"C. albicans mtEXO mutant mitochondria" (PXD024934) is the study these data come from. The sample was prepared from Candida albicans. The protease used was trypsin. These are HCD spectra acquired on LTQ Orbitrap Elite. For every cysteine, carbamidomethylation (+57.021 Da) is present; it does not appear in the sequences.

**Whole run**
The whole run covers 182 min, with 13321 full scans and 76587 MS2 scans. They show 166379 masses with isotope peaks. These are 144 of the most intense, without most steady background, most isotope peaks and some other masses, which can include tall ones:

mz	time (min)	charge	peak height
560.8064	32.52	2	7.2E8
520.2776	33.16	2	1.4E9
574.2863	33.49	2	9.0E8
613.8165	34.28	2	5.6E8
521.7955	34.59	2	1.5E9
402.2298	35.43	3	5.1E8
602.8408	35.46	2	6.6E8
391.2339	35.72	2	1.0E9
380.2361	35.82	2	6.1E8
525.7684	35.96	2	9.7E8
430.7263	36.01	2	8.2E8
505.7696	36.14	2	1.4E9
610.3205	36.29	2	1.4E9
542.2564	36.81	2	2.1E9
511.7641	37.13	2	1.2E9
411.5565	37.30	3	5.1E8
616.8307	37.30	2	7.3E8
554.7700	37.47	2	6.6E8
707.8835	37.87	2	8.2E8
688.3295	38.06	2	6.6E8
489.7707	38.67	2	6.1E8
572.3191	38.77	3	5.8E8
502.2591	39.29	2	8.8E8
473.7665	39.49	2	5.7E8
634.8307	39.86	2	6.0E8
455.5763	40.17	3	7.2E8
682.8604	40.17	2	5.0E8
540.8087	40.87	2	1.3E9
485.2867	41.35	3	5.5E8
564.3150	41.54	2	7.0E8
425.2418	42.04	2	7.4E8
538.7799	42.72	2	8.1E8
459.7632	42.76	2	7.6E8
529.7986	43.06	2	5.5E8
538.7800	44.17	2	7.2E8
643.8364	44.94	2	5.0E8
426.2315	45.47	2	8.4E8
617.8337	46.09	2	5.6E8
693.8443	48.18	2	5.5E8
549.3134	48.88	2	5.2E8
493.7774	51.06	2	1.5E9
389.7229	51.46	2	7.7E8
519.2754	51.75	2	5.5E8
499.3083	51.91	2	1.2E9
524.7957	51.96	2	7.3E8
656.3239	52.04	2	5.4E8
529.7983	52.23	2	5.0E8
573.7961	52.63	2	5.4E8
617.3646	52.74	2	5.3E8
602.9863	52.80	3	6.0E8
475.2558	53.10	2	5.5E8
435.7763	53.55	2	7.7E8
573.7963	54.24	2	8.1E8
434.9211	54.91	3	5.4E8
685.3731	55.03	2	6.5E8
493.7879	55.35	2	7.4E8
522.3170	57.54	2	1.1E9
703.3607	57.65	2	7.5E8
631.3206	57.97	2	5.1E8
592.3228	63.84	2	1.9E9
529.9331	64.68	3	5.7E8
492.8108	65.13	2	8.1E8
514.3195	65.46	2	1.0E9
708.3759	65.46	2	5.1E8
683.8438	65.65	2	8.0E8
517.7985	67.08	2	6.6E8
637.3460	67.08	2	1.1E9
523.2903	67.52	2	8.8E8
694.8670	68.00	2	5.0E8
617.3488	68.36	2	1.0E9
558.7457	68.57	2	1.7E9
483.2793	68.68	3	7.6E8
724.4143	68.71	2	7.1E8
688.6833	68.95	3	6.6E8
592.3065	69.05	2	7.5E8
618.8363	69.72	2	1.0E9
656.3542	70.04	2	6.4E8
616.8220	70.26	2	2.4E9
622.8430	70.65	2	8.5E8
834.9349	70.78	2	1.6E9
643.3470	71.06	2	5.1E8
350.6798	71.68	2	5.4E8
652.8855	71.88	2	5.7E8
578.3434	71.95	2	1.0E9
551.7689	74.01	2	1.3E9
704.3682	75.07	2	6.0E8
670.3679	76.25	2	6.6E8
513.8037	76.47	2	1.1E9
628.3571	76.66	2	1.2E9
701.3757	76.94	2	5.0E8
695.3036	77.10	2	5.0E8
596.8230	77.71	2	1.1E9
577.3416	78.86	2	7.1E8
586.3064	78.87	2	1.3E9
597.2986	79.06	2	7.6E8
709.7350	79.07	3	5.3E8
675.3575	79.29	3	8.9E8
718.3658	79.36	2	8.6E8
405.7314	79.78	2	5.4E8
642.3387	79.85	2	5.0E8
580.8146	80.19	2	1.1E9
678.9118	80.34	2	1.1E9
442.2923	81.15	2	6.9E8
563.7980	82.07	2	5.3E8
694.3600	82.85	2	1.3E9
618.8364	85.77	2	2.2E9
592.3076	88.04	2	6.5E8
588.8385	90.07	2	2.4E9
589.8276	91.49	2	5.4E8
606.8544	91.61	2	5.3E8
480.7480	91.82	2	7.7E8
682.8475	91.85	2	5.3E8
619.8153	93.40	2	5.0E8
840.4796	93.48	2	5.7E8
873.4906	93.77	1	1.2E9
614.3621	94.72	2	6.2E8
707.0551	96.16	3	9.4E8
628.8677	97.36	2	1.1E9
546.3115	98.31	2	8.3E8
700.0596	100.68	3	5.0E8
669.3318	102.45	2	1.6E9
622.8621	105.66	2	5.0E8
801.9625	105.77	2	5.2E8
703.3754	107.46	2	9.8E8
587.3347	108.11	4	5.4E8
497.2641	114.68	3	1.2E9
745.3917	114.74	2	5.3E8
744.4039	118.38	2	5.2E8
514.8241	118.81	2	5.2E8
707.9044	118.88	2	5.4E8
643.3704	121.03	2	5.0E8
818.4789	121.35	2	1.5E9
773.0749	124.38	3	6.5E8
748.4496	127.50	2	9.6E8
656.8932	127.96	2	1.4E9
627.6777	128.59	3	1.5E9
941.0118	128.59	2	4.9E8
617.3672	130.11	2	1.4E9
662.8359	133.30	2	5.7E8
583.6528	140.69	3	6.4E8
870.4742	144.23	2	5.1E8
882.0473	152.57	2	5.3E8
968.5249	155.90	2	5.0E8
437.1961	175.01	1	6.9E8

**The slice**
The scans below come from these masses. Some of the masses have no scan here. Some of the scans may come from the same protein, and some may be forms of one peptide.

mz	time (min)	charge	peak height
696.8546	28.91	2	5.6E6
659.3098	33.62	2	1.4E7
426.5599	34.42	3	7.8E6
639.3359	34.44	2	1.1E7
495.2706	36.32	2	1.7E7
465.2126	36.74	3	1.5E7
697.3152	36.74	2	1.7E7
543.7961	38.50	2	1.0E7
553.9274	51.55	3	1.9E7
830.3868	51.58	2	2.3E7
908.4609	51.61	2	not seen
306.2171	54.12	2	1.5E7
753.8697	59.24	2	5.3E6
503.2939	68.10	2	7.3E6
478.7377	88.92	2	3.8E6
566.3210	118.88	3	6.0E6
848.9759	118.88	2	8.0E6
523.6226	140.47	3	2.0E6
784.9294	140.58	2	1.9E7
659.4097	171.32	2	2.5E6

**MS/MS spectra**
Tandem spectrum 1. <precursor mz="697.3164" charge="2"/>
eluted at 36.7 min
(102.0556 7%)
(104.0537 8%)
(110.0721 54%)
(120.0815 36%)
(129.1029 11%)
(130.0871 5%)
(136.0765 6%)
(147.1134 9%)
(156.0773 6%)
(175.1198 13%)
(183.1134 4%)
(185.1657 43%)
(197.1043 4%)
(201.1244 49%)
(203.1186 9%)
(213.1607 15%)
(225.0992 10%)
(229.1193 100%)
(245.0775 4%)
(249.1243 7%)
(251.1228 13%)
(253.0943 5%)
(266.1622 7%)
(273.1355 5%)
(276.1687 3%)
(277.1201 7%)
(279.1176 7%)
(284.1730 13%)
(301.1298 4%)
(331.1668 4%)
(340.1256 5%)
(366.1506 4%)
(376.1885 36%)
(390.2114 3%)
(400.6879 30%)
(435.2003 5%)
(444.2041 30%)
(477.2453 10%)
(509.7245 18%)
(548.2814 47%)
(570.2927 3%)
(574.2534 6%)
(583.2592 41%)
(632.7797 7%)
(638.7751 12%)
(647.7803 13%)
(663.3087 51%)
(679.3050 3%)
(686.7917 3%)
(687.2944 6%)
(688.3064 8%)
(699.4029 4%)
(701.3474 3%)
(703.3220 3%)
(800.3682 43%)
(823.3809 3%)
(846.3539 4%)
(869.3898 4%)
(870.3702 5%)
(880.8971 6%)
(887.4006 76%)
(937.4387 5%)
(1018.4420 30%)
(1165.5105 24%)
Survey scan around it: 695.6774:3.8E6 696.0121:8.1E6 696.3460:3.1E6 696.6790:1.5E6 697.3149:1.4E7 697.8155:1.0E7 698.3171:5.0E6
Fragment ions: 229.1193 = b2, 887.4006 = y8, 110.0721 = immonium H, 663.3087 = y6, 201.1244 = a2, 548.2814 = y5, 800.3682 = y7, 583.2592 = y10++, 376.1885 = b3, 120.0815 = immonium F, 444.2041 = y8++, 400.6879 = y7++, 1018.4420 = y9, 1165.5105 = y10, 509.7245 = y9++, 647.7803 = y11++, 251.1228 = FM-CO internal, 175.1198 = y1, 638.7751 = y11-H2O++, 477.2453 = y4, 225.0992 = SH internal, 688.3064 = parent-H2O++, 104.0537 = immonium M, 277.1201 = EF internal, 249.1243 = EF-CO internal, 279.1176 = FM internal, 102.0556 = immonium E, 574.2534 = y10-H2O++, 253.0943 = HD internal, 435.2003 = y8-H2O++, 340.1256 = SHD internal, 870.3702 = y8-NH3, 366.1506 = FMS internal, 869.3898 = y8-H2O, 846.3539 = b7, 197.1043 = SH-CO internal, 390.2114 = y3, 276.1687 = y2
Likeliest peptide: VEFMSHDASNTR (secure, 99%)
From: Eukaryotic translation initiation factor 4E (TIF45, Q9P975)

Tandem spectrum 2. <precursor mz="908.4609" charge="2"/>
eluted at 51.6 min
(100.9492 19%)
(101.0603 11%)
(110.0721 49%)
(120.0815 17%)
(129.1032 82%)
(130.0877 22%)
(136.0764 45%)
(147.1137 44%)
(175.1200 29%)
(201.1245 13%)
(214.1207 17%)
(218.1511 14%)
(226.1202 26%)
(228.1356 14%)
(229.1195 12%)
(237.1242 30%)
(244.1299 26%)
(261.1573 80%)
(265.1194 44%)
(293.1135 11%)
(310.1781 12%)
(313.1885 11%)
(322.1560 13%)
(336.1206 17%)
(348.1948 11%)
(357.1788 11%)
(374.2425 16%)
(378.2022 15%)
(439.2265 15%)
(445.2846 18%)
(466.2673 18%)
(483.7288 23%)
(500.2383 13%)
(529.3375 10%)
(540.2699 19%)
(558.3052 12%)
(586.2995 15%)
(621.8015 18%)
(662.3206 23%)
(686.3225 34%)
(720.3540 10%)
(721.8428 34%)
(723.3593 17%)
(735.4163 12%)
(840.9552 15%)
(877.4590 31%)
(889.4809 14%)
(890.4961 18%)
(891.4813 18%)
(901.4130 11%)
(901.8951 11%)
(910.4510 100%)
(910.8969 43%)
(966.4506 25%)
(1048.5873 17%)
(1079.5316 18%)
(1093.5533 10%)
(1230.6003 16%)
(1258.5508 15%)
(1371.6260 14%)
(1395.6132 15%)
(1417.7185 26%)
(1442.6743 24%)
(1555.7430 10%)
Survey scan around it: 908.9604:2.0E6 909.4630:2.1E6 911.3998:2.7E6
Fragment ions: 129.1032 = y1-H2O, 261.1573 = y2, 110.0721 = immonium H, 136.0764 = immonium Y, 147.1137 = y1, 265.1194 = b2, 721.8428 = b12++, 686.3225 = b11++, 237.1242 = a2, 244.1299 = y2-NH3, 966.4506 = b8, 1442.6743 = b12, 483.7288 = b8++, 130.0877 = y1-NH3, 540.2699 = b9++, 445.2846 = y4, 1079.5316 = b9, 621.8015 = b10++, 723.3593 = b6, 374.2425 = y3, 1230.6003 = y10, 586.2995 = b5, 378.2022 = b3, 228.1356 = IN internal, 1371.6260 = b11, 201.1245 = DI-CO internal, 229.1195 = DI internal, 558.3052 = a5, 357.1788 = QDI internal, 348.1948 = YIA internal, 293.1135 = YE internal, 1093.5533 = y9, 720.3540 = y6-NH3, 1555.7430 = b13
Likeliest peptide: TYIAHHQDIYEAINK (secure, 99%)
From: Ecm29p (ECM29, A0A1D8PKU7)

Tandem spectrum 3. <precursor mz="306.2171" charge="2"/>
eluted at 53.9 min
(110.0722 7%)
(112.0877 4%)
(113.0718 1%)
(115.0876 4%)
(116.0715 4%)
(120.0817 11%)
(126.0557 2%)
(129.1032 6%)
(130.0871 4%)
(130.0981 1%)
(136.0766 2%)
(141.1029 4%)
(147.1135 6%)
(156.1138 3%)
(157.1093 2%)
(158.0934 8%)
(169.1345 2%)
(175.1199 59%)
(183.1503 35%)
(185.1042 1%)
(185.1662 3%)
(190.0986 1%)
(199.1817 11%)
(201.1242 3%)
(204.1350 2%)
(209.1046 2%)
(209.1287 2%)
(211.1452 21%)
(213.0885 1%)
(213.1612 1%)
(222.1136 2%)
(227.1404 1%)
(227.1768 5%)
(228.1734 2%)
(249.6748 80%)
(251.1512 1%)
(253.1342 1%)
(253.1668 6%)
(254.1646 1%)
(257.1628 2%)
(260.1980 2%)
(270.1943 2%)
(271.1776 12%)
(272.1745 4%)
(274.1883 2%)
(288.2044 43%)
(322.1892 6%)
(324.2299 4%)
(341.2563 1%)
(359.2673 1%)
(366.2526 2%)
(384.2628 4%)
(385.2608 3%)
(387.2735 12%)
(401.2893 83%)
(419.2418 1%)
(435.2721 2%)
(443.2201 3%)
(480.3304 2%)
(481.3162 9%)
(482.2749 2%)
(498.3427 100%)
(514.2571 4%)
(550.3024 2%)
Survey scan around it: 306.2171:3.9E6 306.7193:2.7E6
Fragment ions: nothing assigned
Likeliest peptide: not identified

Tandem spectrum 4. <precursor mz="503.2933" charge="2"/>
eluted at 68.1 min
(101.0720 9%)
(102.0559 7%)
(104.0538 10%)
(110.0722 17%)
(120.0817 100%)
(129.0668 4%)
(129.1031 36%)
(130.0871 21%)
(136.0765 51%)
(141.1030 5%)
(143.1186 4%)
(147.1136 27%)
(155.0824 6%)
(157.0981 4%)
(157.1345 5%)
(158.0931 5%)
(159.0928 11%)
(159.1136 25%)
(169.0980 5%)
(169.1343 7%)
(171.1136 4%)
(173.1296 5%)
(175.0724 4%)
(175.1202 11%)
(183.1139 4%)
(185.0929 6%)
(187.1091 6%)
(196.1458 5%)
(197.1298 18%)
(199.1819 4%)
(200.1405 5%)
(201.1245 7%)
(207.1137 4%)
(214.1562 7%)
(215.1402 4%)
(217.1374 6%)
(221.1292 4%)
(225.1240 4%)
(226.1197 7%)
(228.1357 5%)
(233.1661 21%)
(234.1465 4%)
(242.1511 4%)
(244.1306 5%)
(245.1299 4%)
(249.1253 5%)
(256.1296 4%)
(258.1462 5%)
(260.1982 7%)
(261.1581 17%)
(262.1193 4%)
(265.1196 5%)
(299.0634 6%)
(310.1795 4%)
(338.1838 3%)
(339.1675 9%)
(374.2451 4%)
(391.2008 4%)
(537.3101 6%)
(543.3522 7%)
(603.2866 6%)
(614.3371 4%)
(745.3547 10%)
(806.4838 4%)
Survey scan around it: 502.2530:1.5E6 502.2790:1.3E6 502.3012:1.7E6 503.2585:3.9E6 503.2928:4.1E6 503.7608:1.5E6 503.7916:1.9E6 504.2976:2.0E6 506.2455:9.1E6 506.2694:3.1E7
Fragment ions: 136.0765 = immonium Y, 129.1031 = y1-H2O, 147.1136 = y1, 130.0871 = y1-NH3, 261.1581 = y2, 101.0720 = a1, 339.1675 = b3-NH3, 214.1562 = a2, 537.3101 = y4, 244.1306 = y2-NH3, 391.2008 = NLY internal, 225.1240 = b2-NH3, 242.1511 = b2, 374.2451 = y3, 614.3371 = b5-H2O, 338.1838 = b3-H2O
Likeliest peptide: QLNLYLNK (secure, 99%)
From: Ecm29p (ECM29, A0A1D8PKU7)

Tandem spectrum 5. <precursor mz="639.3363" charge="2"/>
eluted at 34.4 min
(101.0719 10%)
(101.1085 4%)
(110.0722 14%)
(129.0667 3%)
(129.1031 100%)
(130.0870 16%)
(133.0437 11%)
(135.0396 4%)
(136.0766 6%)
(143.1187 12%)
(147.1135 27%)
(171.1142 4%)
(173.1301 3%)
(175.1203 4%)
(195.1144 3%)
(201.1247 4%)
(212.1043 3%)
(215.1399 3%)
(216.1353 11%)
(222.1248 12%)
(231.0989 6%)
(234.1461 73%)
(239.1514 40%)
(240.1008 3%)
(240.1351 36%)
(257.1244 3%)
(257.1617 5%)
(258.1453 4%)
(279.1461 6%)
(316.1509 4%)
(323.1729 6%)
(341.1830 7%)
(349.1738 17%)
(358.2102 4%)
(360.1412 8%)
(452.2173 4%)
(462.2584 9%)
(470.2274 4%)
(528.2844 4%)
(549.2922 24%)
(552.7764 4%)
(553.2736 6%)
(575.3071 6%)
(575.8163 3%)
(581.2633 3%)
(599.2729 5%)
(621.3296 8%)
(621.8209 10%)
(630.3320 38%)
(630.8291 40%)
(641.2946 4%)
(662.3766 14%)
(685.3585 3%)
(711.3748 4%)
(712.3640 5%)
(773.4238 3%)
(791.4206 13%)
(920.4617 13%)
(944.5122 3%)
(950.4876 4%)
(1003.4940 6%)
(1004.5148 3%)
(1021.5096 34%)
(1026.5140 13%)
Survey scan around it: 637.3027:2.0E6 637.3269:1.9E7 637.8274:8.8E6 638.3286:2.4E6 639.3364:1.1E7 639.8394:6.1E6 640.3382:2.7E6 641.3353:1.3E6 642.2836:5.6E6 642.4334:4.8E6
Fragment ions: 129.1031 = y1-H2O, 234.1461 = y2, 239.1514 = b2-H2O, 630.8291 = parent-NH3++, 630.3320 = parent-H2O++, 240.1351 = b2-NH3, 1021.5096 = y9, 147.1135 = y1, 549.2922 = y5, 349.1738 = y3, 130.0870 = y1-NH3, 662.3766 = y6, 920.4617 = y8, 791.4206 = y7, 1026.5140 = b9-H2O, 216.1353 = y2-H2O, 101.0719 = a1, 462.2584 = y4, 360.1412 = TEE internal, 341.1830 = b3-NH3, 1003.4940 = y9-H2O, 575.3071 = y10++, 231.0989 = TE internal, 257.1617 = b2, 599.2729 = b5-NH3, 711.3748 = b6-H2O, 316.1509 = SLD internal, 470.2274 = b4-NH3, 201.1247 = LS internal, 358.2102 = b3, 101.1085 = immonium K, 452.2173 = y8-NH3++, 173.1301 = LS-CO internal
Likeliest peptide: QKTEELSLDSK (secure, 99%)
From: Eukaryotic translation initiation factor 4E (TIF45, Q9P975)

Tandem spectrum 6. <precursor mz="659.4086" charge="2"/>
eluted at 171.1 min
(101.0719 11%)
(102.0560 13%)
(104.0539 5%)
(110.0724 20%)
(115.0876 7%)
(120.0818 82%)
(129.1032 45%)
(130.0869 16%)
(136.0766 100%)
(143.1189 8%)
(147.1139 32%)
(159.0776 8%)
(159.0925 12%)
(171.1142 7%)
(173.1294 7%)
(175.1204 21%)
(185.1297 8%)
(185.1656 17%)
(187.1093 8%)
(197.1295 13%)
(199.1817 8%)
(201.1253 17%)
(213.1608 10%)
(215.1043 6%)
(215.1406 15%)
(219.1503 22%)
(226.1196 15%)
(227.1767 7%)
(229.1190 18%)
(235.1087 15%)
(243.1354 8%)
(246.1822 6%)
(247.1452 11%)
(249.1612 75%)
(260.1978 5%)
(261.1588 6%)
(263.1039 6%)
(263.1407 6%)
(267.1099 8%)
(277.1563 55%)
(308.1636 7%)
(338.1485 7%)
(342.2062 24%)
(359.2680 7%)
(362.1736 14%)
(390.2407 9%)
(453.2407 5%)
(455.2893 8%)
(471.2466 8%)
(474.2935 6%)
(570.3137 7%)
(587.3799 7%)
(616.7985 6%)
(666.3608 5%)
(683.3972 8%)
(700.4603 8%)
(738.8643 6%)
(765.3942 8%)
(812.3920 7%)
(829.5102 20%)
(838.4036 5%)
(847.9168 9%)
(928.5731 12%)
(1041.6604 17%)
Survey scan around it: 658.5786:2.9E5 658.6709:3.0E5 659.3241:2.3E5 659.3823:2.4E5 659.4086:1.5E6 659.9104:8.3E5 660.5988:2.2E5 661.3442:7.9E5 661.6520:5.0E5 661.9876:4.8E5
Fragment ions: 136.0766 = immonium Y, 249.1612 = a2, 277.1563 = b2, 129.1032 = y1-H2O, 147.1139 = y1, 342.2062 = LVE internal, 829.5102 = y7, 1041.6604 = y9, 130.0869 = y1-NH3, 102.0560 = immonium E, 928.5731 = y8, 390.2407 = b3, 455.2893 = LVEI internal, 471.2466 = EIID internal, 700.4603 = y6, 587.3799 = y5, 359.2680 = y3, 246.1822 = y2, 474.2935 = y4
Likeliest peptide: LYLVEIIDLVK (secure, 99%)
From: Ecm29p (ECM29, A0A1D8PKU7)

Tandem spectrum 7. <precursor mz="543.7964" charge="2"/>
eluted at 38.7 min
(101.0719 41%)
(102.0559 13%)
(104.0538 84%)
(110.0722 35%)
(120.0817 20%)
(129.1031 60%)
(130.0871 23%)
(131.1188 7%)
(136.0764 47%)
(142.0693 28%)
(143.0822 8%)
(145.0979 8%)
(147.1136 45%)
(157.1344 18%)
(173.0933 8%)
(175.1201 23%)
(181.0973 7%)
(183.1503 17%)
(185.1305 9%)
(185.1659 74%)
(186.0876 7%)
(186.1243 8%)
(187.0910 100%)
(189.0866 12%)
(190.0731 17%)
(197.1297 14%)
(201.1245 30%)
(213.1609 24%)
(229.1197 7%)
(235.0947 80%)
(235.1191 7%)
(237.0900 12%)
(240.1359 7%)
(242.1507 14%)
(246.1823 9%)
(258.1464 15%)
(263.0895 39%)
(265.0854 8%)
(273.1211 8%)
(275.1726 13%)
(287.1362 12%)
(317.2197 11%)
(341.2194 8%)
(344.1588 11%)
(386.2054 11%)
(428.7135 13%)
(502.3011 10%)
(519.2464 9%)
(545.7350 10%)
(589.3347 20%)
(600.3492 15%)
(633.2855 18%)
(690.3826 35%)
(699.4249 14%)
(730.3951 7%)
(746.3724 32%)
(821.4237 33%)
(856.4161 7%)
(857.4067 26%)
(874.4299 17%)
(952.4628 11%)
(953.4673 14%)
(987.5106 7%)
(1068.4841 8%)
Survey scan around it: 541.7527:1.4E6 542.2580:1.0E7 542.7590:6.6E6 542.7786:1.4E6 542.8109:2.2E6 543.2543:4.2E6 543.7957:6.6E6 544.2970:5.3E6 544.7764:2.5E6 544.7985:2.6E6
Fragment ions: 185.1659 = a2, 129.1031 = y1-H2O, 147.1136 = y1, 101.0719 = immonium Q, 746.3724 = y6, 857.4067 = y7-NH3, 213.1609 = b2, 130.0871 = y1-NH3, 633.2855 = y5, 874.4299 = y7, 258.1464 = y2-NH3, 428.7135 = y7-H2O++, 275.1726 = y2, 102.0559 = immonium E, 386.2054 = y3-H2O, 519.2464 = y4, 341.2194 = b3, 856.4161 = y7-H2O, 987.5106 = y8
Likeliest peptide: VLQLNDEQK (secure, 99%)
From: Eukaryotic translation initiation factor 4E (TIF45, Q9P975)
Likely interfering peptide: MMMTSGQAVK, charge 2, m/z 542.26; its peaks: 246.1823 = y2, 263.0895 = b2, 317.2197 = y3, 502.3011 = y5, 589.3347 = y6, 690.3826 = y7, 821.4237 = y8, 952.4628 = y9

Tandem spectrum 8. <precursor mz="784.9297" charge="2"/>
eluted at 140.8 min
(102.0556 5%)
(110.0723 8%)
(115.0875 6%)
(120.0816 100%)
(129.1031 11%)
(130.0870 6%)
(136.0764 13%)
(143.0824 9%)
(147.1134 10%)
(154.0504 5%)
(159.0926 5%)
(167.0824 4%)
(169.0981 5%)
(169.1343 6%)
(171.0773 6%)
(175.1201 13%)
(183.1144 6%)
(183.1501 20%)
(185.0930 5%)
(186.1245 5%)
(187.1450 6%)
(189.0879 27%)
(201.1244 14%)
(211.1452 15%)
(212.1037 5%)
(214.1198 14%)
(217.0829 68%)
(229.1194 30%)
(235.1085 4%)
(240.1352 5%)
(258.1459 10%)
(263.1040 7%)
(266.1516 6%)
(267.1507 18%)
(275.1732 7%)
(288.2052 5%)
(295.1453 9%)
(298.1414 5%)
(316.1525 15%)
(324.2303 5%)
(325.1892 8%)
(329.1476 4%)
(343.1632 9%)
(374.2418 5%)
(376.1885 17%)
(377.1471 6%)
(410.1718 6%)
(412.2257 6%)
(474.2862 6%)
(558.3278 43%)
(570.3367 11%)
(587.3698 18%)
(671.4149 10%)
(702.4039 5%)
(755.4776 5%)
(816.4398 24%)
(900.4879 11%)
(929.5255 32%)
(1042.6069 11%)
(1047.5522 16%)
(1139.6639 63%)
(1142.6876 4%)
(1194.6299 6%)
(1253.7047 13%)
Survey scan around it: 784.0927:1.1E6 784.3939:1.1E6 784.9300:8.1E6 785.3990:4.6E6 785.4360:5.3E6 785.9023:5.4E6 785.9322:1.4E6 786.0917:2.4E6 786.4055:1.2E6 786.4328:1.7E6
Fragment ions: 217.0829 = b2, 1139.6639 = y9, 929.5255 = y7, 189.0879 = a2, 816.4398 = y6, 587.3698 = y4, 316.1525 = b3, 1253.7047 = y10, 175.1201 = y1, 1042.6069 = y8, 570.3367 = y9++, 343.1632 = EVN internal, 325.1892 = NPI internal, 474.2862 = y3, 298.1414 = b3-H2O, 159.0926 = immonium W, 288.2052 = y2, 102.0556 = immonium E, 324.2303 = PII internal, 702.4039 = y5
Likeliest peptide: SEVNPIINDLWLR (secure, 99%)
From: Eukaryotic translation initiation factor 4E (TIF45, Q9P975)
Likely interfering peptide: IDFFFNDLPSVQK, charge 2, m/z 785.40; its peaks: 147.1134 = y1, 229.1194 = b2, 275.1732 = y2, 374.2418 = y3, 376.1885 = b3, 558.3278 = y5, 671.4149 = y6, 900.4879 = y8, 1047.5522 = y9, 1194.6299 = y10

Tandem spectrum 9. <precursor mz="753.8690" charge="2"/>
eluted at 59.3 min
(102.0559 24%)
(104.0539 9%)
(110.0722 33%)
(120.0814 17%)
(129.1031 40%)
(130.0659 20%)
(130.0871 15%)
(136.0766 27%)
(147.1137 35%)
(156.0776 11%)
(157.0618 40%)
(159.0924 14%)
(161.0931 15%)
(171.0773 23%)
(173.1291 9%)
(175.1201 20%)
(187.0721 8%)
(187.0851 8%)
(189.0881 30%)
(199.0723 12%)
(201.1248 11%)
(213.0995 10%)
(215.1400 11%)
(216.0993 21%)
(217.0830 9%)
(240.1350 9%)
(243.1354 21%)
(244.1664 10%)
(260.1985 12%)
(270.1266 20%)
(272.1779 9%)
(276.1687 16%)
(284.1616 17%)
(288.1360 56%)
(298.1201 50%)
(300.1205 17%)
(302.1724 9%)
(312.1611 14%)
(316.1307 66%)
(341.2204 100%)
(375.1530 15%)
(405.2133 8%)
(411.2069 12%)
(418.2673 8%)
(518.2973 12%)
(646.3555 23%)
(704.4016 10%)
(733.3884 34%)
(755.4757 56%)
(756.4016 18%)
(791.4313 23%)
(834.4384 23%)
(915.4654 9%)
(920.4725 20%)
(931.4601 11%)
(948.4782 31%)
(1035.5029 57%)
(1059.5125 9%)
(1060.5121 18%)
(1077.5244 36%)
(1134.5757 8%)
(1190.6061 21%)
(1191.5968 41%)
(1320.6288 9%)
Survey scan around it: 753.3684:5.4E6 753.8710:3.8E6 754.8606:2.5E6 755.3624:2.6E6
Fragment ions: 316.1307 = b2, 288.1360 = a2, 298.1201 = b2-H2O, 129.1031 = y1-H2O, 1077.5244 = y11, 147.1137 = y1, 733.3884 = y8, 948.4782 = y10, 102.0559 = a1, 834.4384 = y9, 646.3555 = y7, 1190.6061 = y12, 1060.5121 = y11-H2O iso1, 130.0871 = y1-NH3, 159.0924 = immonium W, 260.1985 = y2, 411.2069 = b3-H2O, 931.4601 = y10-NH3, 1059.5125 = y11-H2O, 418.2673 = y4
Likeliest peptide: EWIENTSGGNSAIK at M+1 (secure, 99%)
From: Ecm29p (ECM29, A0A1D8PKU7)

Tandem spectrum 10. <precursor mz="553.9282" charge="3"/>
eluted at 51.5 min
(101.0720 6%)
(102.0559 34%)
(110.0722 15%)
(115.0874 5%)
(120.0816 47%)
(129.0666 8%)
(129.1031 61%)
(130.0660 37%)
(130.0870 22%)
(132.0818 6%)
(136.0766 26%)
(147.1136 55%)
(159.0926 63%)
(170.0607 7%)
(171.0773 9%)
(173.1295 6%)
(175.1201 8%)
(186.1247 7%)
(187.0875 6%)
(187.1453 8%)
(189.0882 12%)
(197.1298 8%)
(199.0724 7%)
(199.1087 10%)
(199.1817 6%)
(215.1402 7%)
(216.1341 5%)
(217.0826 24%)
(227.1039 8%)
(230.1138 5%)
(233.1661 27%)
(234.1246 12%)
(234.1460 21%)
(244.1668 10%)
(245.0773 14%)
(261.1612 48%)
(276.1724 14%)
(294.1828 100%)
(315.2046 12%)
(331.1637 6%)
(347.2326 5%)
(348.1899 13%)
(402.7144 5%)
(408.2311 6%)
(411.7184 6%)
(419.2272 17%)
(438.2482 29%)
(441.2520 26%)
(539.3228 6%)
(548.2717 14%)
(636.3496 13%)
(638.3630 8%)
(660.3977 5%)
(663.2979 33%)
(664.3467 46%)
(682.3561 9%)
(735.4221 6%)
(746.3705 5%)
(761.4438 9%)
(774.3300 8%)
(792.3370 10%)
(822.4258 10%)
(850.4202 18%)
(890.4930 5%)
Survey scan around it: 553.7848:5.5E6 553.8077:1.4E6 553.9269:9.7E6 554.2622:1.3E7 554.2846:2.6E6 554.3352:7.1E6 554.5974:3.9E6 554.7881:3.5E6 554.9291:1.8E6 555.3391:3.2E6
Fragment ions: 159.0926 = immonium W, 129.1031 = y1-H2O, 147.1136 = y1, 664.3467 = b6-H2O, 102.0559 = a1, 663.2979 = y6, 438.2482 = b4-H2O, 130.0870 = y1-NH3, 234.1460 = y2, 850.4202 = b7-H2O, 419.2272 = y4, 548.2717 = y5, 348.1899 = y3, 792.3370 = y7, 682.3561 = b6, 774.3300 = y7-H2O, 331.1637 = y3-NH3, 216.1341 = y2-H2O
Likeliest peptide: EGIRPEWEDEANSK (secure, 99%)
From: Eukaryotic translation initiation factor 4E (TIF45, Q9P975)
Likely interfering peptide: TDETAEILSK, charge 2, m/z 553.79; its peaks: 217.0826 = b2, 347.2326 = y3, 660.3977 = y6, 761.4438 = y7, 890.4930 = y8

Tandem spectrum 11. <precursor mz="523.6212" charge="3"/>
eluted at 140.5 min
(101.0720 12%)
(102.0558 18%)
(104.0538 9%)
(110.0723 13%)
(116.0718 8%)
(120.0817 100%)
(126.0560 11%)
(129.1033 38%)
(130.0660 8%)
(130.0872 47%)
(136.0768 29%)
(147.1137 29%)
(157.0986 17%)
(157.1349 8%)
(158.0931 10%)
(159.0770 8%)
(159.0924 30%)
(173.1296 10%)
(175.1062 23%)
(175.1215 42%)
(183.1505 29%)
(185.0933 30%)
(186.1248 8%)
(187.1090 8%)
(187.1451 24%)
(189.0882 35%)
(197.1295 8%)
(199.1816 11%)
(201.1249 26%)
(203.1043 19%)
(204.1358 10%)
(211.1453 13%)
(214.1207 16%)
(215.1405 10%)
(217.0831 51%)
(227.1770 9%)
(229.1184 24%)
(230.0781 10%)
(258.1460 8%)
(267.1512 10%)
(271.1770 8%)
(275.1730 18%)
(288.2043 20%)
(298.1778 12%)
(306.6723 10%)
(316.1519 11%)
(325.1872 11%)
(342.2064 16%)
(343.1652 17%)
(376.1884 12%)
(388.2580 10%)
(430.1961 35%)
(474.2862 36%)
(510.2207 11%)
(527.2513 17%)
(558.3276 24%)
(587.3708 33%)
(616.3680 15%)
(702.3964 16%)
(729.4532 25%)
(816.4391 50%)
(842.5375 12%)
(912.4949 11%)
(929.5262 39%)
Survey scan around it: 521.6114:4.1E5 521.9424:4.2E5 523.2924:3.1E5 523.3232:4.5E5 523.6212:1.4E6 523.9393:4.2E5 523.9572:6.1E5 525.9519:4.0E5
The same neutral mass as scan 8, in a different charge state and at about the same time. Shared peaks include scan 8's b3, y1, y2, y3, y4, y5, y6 and y7.
Fragment ions: 217.0831 = b2, 816.4391 = y6, 175.1215 = y1, 929.5262 = y7, 474.2862 = y3, 430.1961 = b4, 189.0882 = a2, 587.3708 = y4, 159.0924 = immonium W, 288.2043 = y2, 102.0558 = immonium E, 527.2513 = b5, 343.1652 = EVN internal, 702.3964 = y5, 316.1519 = b3, 325.1872 = NPI internal, 912.4949 = y7-NH3, 510.2207 = b5-NH3, 158.0931 = y1-NH3, 271.1770 = y2-NH3
Likeliest peptide: SEVNPIINDLWLR (secure, 99%)
From: Eukaryotic translation initiation factor 4E (TIF45, Q9P975)

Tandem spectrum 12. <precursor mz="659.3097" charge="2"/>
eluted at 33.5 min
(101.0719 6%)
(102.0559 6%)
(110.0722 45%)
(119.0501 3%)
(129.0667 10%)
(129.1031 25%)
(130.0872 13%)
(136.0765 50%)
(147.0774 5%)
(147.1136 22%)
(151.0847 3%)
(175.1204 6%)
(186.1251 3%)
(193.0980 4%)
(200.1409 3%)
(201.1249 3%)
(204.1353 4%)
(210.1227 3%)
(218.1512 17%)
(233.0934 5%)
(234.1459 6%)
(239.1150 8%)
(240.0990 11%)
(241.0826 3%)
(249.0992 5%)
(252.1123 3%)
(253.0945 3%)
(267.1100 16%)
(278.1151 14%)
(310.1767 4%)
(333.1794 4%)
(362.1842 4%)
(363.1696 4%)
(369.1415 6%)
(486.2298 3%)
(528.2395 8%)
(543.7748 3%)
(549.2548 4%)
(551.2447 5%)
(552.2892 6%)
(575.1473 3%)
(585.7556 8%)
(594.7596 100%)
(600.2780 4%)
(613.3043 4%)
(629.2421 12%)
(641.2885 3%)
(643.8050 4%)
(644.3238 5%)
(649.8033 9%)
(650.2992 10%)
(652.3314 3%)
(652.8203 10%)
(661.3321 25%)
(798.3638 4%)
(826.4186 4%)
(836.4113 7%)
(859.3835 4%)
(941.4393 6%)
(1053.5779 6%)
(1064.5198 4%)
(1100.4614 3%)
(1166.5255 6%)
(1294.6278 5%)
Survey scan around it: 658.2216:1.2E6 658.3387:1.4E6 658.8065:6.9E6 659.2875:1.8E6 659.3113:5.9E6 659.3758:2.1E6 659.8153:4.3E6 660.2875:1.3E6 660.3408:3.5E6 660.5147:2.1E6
Fragment ions: 136.0765 = immonium Y, 110.0722 = immonium H, 129.1031 = y1-H2O, 147.1136 = y1, 218.1512 = y2, 278.1151 = b2, 130.0872 = y1-NH3, 650.2992 = parent-H2O++, 102.0559 = immonium E, 941.4393 = y8, 826.4186 = y7, 333.1794 = y3, 1100.4614 = b9, 200.1409 = y2-H2O, 201.1249 = y2-NH3
Likeliest peptide: YNVDHNEIDAK (secure, 99%)
From: Ecm29p (ECM29, A0A1D8PKU7)

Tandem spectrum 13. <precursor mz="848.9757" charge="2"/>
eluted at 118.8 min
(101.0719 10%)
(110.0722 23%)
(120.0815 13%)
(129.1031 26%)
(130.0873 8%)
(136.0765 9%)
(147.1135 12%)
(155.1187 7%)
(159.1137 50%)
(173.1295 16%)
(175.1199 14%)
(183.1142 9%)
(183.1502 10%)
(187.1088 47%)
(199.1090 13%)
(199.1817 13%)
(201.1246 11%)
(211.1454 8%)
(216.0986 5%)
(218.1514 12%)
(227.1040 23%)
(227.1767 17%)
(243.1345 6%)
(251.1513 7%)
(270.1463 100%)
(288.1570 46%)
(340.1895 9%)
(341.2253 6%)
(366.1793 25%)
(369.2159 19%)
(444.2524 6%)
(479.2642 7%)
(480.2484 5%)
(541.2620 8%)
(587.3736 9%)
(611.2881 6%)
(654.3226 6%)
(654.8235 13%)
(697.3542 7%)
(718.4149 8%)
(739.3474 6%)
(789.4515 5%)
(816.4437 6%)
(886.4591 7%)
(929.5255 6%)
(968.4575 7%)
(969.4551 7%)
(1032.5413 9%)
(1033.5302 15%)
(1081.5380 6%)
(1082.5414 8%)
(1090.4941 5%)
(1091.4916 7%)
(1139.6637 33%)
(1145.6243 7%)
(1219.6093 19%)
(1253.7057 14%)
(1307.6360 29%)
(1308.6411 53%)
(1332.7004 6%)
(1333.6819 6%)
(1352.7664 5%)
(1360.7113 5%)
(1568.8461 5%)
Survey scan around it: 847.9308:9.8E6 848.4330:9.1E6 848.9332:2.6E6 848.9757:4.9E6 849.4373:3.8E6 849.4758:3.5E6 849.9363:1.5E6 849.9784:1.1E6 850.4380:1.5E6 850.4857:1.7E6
Compared with scan 8, this peptide measures about 128.09 Da heavier. The peaks in common include scan 8's y1, y4, y6, y7, y9 and y10. Moved by the same mass: that scan's b3 to 444.2524 (b4 here).
Fragment ions: 1139.6637 = y9, 1253.7057 = y10, 175.1199 = y1, 199.1090 = b2-NH3, 587.3736 = y4, 541.2620 = b5-NH3, 444.2524 = b4, 929.5255 = y7, 816.4437 = y6, 1568.8461 = y13, 1352.7664 = y11
Likeliest peptide: KSEVNPIINDLWLR (probable, 90%)
From: Eukaryotic translation initiation factor 4E (TIF45, Q9P975)
Likely interfering peptide: SVTVPELTQQMFDAK, charge 2, m/z 847.43; its peaks: 147.1135 = y1, 187.1088 = b2, 218.1514 = y2, 288.1570 = b3, 480.2484 = y4, 611.2881 = y5, 739.3474 = y6, 968.4575 = y8, 1081.5380 = y9, 1307.6360 = y11

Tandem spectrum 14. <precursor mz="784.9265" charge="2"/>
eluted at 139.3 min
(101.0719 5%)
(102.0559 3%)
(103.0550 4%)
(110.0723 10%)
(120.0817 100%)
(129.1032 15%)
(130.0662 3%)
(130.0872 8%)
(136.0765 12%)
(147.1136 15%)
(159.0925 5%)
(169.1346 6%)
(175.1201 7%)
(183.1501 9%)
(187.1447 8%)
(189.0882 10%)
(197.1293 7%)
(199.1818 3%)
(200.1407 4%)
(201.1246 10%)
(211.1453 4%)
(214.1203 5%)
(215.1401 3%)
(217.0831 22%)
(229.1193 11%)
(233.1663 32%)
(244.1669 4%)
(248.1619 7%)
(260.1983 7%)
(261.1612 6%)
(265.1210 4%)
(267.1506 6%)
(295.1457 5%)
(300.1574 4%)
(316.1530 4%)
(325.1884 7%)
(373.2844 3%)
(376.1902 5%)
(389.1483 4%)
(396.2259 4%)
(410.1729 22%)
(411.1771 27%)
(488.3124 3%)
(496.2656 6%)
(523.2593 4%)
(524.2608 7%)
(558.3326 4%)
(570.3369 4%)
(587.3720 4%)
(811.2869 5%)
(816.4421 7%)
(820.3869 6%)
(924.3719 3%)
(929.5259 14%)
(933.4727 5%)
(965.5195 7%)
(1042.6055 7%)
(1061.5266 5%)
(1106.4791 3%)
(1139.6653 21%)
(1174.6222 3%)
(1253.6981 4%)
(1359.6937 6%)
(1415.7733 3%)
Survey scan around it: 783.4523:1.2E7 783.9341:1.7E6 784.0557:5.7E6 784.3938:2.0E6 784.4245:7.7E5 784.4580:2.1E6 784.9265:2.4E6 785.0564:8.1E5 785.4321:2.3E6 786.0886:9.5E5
The same neutral mass as scan 11, in a different charge state. Shared peaks include scan 11's b2, b3, y1, y4, y6 and y7.
Fragment ions: 217.0831 = b2, 1139.6653 = y9, 929.5259 = y7, 189.0882 = a2, 175.1201 = y1, 816.4421 = y6, 1042.6055 = y8, 159.0925 = immonium W, 316.1530 = b3, 570.3369 = y9++, 587.3720 = y4, 1253.6981 = y10, 102.0559 = immonium E
Likeliest peptide: SEVNPIINDLWLR (secure, 99%)
From: Eukaryotic translation initiation factor 4E (TIF45, Q9P975)

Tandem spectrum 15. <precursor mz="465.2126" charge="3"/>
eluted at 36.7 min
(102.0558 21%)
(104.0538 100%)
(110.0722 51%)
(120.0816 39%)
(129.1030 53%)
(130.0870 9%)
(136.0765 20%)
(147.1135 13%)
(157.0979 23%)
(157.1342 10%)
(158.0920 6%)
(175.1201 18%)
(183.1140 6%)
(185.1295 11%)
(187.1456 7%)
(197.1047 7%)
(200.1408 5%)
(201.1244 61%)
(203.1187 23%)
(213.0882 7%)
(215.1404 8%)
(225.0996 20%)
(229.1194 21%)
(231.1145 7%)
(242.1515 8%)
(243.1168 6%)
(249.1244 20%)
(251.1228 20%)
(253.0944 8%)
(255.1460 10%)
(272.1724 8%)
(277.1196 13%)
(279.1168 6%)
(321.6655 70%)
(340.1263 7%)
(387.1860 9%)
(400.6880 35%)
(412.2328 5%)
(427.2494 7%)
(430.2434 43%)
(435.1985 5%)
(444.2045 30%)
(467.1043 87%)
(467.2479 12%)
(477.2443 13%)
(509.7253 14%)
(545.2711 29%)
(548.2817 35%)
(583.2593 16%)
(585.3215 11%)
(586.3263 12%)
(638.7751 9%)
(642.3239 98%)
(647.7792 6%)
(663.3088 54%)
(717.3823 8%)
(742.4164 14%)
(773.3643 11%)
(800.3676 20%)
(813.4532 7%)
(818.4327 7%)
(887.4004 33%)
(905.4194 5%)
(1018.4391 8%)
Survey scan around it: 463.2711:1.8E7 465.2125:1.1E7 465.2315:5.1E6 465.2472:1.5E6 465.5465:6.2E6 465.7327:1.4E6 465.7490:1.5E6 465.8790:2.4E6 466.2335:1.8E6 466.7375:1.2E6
The same neutral mass as scan 1, in a different charge state and at about the same time. Recurring here: scan 1's y7, y7++, y8, y8++, y9, y9++, y10++ and y11++.
Fragment ions: 104.0538 = immonium M, 201.1244 = a2, 663.3088 = y6, 110.0722 = immonium H, 120.0816 = immonium F, 400.6880 = y7++, 548.2817 = y5, 887.4004 = y8, 444.2045 = y8++, 102.0558 = immonium E, 229.1194 = b2, 251.1228 = FM-CO internal, 249.1244 = EF-CO internal, 800.3676 = y7, 225.0996 = SH internal, 175.1201 = y1, 583.2593 = y10++, 509.7253 = y9++, 277.1196 = EF internal, 477.2443 = y4, 638.7751 = y11-H2O++, 1018.4391 = y9, 253.0944 = HD internal, 197.1047 = SH-CO internal, 340.1263 = SHD internal, 279.1168 = FM internal, 647.7792 = y11++, 158.0920 = y1-NH3, 435.1985 = y8-H2O++
Likeliest peptide: VEFMSHDASNTR (secure, 99%)
From: Eukaryotic translation initiation factor 4E (TIF45, Q9P975)
Likely interfering peptide: GVMPDGTPR, charge 2, m/z 465.23; its peaks: 157.0979 = b2, 272.1724 = y2, 430.2434 = y4, 545.2711 = y5, 642.3239 = y6, 773.3643 = y7

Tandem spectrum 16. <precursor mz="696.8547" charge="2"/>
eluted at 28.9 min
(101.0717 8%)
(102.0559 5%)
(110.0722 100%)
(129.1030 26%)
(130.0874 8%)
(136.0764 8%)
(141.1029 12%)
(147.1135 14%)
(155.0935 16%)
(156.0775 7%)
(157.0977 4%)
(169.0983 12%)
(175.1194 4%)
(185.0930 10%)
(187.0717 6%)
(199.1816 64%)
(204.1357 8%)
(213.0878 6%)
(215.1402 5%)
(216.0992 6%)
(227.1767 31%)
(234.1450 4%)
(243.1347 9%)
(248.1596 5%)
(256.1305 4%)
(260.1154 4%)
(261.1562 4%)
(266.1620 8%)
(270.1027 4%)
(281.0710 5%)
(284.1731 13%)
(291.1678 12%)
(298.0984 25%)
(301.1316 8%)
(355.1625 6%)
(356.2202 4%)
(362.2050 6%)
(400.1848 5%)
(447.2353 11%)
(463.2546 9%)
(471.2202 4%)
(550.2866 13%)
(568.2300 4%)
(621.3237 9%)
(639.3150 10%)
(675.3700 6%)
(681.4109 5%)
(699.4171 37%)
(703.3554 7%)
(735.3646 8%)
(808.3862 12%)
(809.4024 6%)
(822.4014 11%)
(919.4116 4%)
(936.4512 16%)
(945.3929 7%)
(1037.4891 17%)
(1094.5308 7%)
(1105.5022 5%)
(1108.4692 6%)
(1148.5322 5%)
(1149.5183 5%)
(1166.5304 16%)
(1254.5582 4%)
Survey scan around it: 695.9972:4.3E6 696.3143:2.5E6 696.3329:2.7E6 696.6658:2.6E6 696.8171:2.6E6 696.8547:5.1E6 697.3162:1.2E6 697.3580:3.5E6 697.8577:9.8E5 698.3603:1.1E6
Fragment ions: 199.1816 = a2, 227.1767 = b2, 129.1030 = y1-H2O, 1037.4891 = y10, 1166.5304 = y11, 936.4512 = y9, 147.1135 = y1, 550.2866 = y5, 822.4014 = y8, 463.2546 = y4, 621.3237 = y6, 130.0874 = y1-NH3, 735.3646 = y7, 362.2050 = y3, 1149.5183 = y11-NH3, 1148.5322 = y11-H2O, 102.0559 = immonium E, 248.1596 = y2, 919.4116 = y9-NH3, 356.2202 = b3
Likeliest peptide: LLETNSNASTNTK (secure, 99%)
From: Ecm29p (ECM29, A0A1D8PKU7)
Likely interfering peptide: APSSQPAADSTHSSSPSSISGK, charge 3, m/z 696.00; its peaks: 169.0983 = b2, 204.1357 = y2, 256.1305 = b3, 291.1678 = y3, 471.2202 = b5, 639.3150 = b7, 675.3700 = y7

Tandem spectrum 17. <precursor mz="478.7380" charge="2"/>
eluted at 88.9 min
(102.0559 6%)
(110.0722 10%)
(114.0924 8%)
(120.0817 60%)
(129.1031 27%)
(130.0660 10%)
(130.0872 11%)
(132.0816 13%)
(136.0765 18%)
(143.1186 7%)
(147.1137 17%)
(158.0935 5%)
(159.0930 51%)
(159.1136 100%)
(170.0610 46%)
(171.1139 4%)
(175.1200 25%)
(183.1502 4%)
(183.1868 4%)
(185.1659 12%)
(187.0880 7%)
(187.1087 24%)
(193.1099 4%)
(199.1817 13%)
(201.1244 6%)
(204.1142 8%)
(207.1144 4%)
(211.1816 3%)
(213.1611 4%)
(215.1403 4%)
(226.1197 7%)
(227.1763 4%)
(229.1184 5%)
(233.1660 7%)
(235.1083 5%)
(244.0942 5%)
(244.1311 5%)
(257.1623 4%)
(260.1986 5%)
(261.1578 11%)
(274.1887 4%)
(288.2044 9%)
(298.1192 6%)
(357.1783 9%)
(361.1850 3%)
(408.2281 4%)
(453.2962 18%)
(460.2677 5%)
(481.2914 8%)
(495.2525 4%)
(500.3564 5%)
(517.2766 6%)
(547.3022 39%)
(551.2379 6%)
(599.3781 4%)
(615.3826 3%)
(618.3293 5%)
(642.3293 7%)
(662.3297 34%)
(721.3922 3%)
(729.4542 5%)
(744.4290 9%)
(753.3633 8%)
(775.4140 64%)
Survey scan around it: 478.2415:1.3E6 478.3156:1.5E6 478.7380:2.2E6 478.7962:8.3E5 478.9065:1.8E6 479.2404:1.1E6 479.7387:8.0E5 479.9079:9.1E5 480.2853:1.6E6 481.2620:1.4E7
Fragment ions: 120.0817 = immonium F, 159.0930 = immonium W, 129.1031 = y1-H2O, 147.1137 = y1, 130.0872 = y1-NH3, 261.1578 = y2, 753.3633 = y6-NH3, 642.3293 = y5, 298.1192 = b2-NH3, 244.1311 = y2-NH3, 408.2281 = y3
Likeliest peptide: WQFSFNK (secure, 99%)
From: Eukaryotic translation initiation factor 4E (TIF45, Q9P975)

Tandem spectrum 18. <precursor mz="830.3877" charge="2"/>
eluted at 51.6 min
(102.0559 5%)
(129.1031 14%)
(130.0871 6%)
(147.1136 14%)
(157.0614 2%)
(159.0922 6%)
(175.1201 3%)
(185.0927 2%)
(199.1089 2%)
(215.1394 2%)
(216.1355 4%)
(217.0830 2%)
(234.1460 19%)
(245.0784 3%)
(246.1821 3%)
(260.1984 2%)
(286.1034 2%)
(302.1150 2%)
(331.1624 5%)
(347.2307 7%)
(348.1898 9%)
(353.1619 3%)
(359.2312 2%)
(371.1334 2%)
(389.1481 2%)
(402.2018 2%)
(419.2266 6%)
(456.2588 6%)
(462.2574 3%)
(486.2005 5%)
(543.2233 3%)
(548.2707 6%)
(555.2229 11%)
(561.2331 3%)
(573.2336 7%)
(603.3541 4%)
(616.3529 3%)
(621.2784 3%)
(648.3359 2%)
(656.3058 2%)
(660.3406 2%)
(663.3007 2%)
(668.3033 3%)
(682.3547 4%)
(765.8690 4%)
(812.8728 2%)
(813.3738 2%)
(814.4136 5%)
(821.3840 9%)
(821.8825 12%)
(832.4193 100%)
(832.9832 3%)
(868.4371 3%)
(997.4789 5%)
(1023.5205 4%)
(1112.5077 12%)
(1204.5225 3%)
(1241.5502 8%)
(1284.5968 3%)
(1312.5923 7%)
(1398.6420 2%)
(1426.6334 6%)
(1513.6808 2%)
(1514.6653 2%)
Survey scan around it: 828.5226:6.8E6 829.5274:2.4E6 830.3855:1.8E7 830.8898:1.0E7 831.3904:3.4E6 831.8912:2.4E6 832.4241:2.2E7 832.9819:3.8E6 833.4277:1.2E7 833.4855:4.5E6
The same neutral mass as scan 10, in a different charge state and at about the same time. Recurring here: scan 10's b6, y1, y2, y3, y4, y5 and y6.
Fragment ions: 234.1460 = y2, 147.1136 = y1, 129.1031 = y1-H2O, 821.8825 = parent-NH3++, 1112.5077 = b9, 821.3840 = parent-H2O++, 348.1898 = y3, 1241.5502 = b10, 1312.5923 = b11, 456.2588 = b4, 130.0871 = y1-NH3, 159.0922 = immonium W, 548.2707 = y5, 419.2266 = y4, 1426.6334 = b12, 331.1624 = y3-NH3, 102.0559 = a1, 997.4789 = b8, 216.1355 = y2-H2O, 682.3547 = b6, 765.8690 = y13++, 621.2784 = b10++, 245.0784 = ED internal, 1204.5225 = y10, 1284.5968 = a11, 868.4371 = b7, 1398.6420 = a12, 663.3007 = y6, 402.2018 = y4-NH3, 217.0830 = ED-CO internal
Likeliest peptide: EGIRPEWEDEANSK (secure, 99%)
From: Eukaryotic translation initiation factor 4E (TIF45, Q9P975)

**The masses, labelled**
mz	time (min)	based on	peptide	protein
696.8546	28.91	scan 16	LLETNSNASTNTK	ECM29
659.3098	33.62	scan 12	YNVDHNEIDAK	ECM29
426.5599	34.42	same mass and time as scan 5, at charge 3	QKTEELSLDSK	TIF45
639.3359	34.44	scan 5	QKTEELSLDSK	TIF45
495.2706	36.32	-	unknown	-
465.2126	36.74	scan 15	VEFMSHDASNTR	TIF45
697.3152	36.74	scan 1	VEFMSHDASNTR	TIF45
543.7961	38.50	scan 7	VLQLNDEQK	TIF45
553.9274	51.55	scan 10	EGIRPEWEDEANSK	TIF45
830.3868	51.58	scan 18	EGIRPEWEDEANSK	TIF45
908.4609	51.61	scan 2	TYIAHHQDIYEAINK	ECM29
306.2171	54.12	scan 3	unknown	-
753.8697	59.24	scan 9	EWIENTSGGNSAIK at M+1	ECM29
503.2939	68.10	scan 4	QLNLYLNK	ECM29
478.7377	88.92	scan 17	WQFSFNK	TIF45
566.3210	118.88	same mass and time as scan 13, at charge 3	KSEVNPIINDLWLR	TIF45
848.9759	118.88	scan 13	KSEVNPIINDLWLR	TIF45
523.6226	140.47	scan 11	SEVNPIINDLWLR	TIF45
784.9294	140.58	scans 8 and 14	SEVNPIINDLWLR	TIF45
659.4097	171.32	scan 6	LYLVEIIDLVK	ECM29

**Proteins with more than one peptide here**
- Scans 1, 5, 7, 8, 10, 11, 13, 14, 15, 17 and 18: 7 peptides of Eukaryotic translation initiation factor 4E (TIF45, Q9P975). These scans cover residues 7-17, 91-104, 108-128 and 181-201 of its 209 residues.
- Scans 2, 4, 6, 9, 12 and 16: 6 peptides of Ecm29p (ECM29, A0A1D8PKU7). These scans cover residues 1256-1268, 1343-1353, 1529-1553, 1624-1638 and 1821-1828 of its 1859 residues.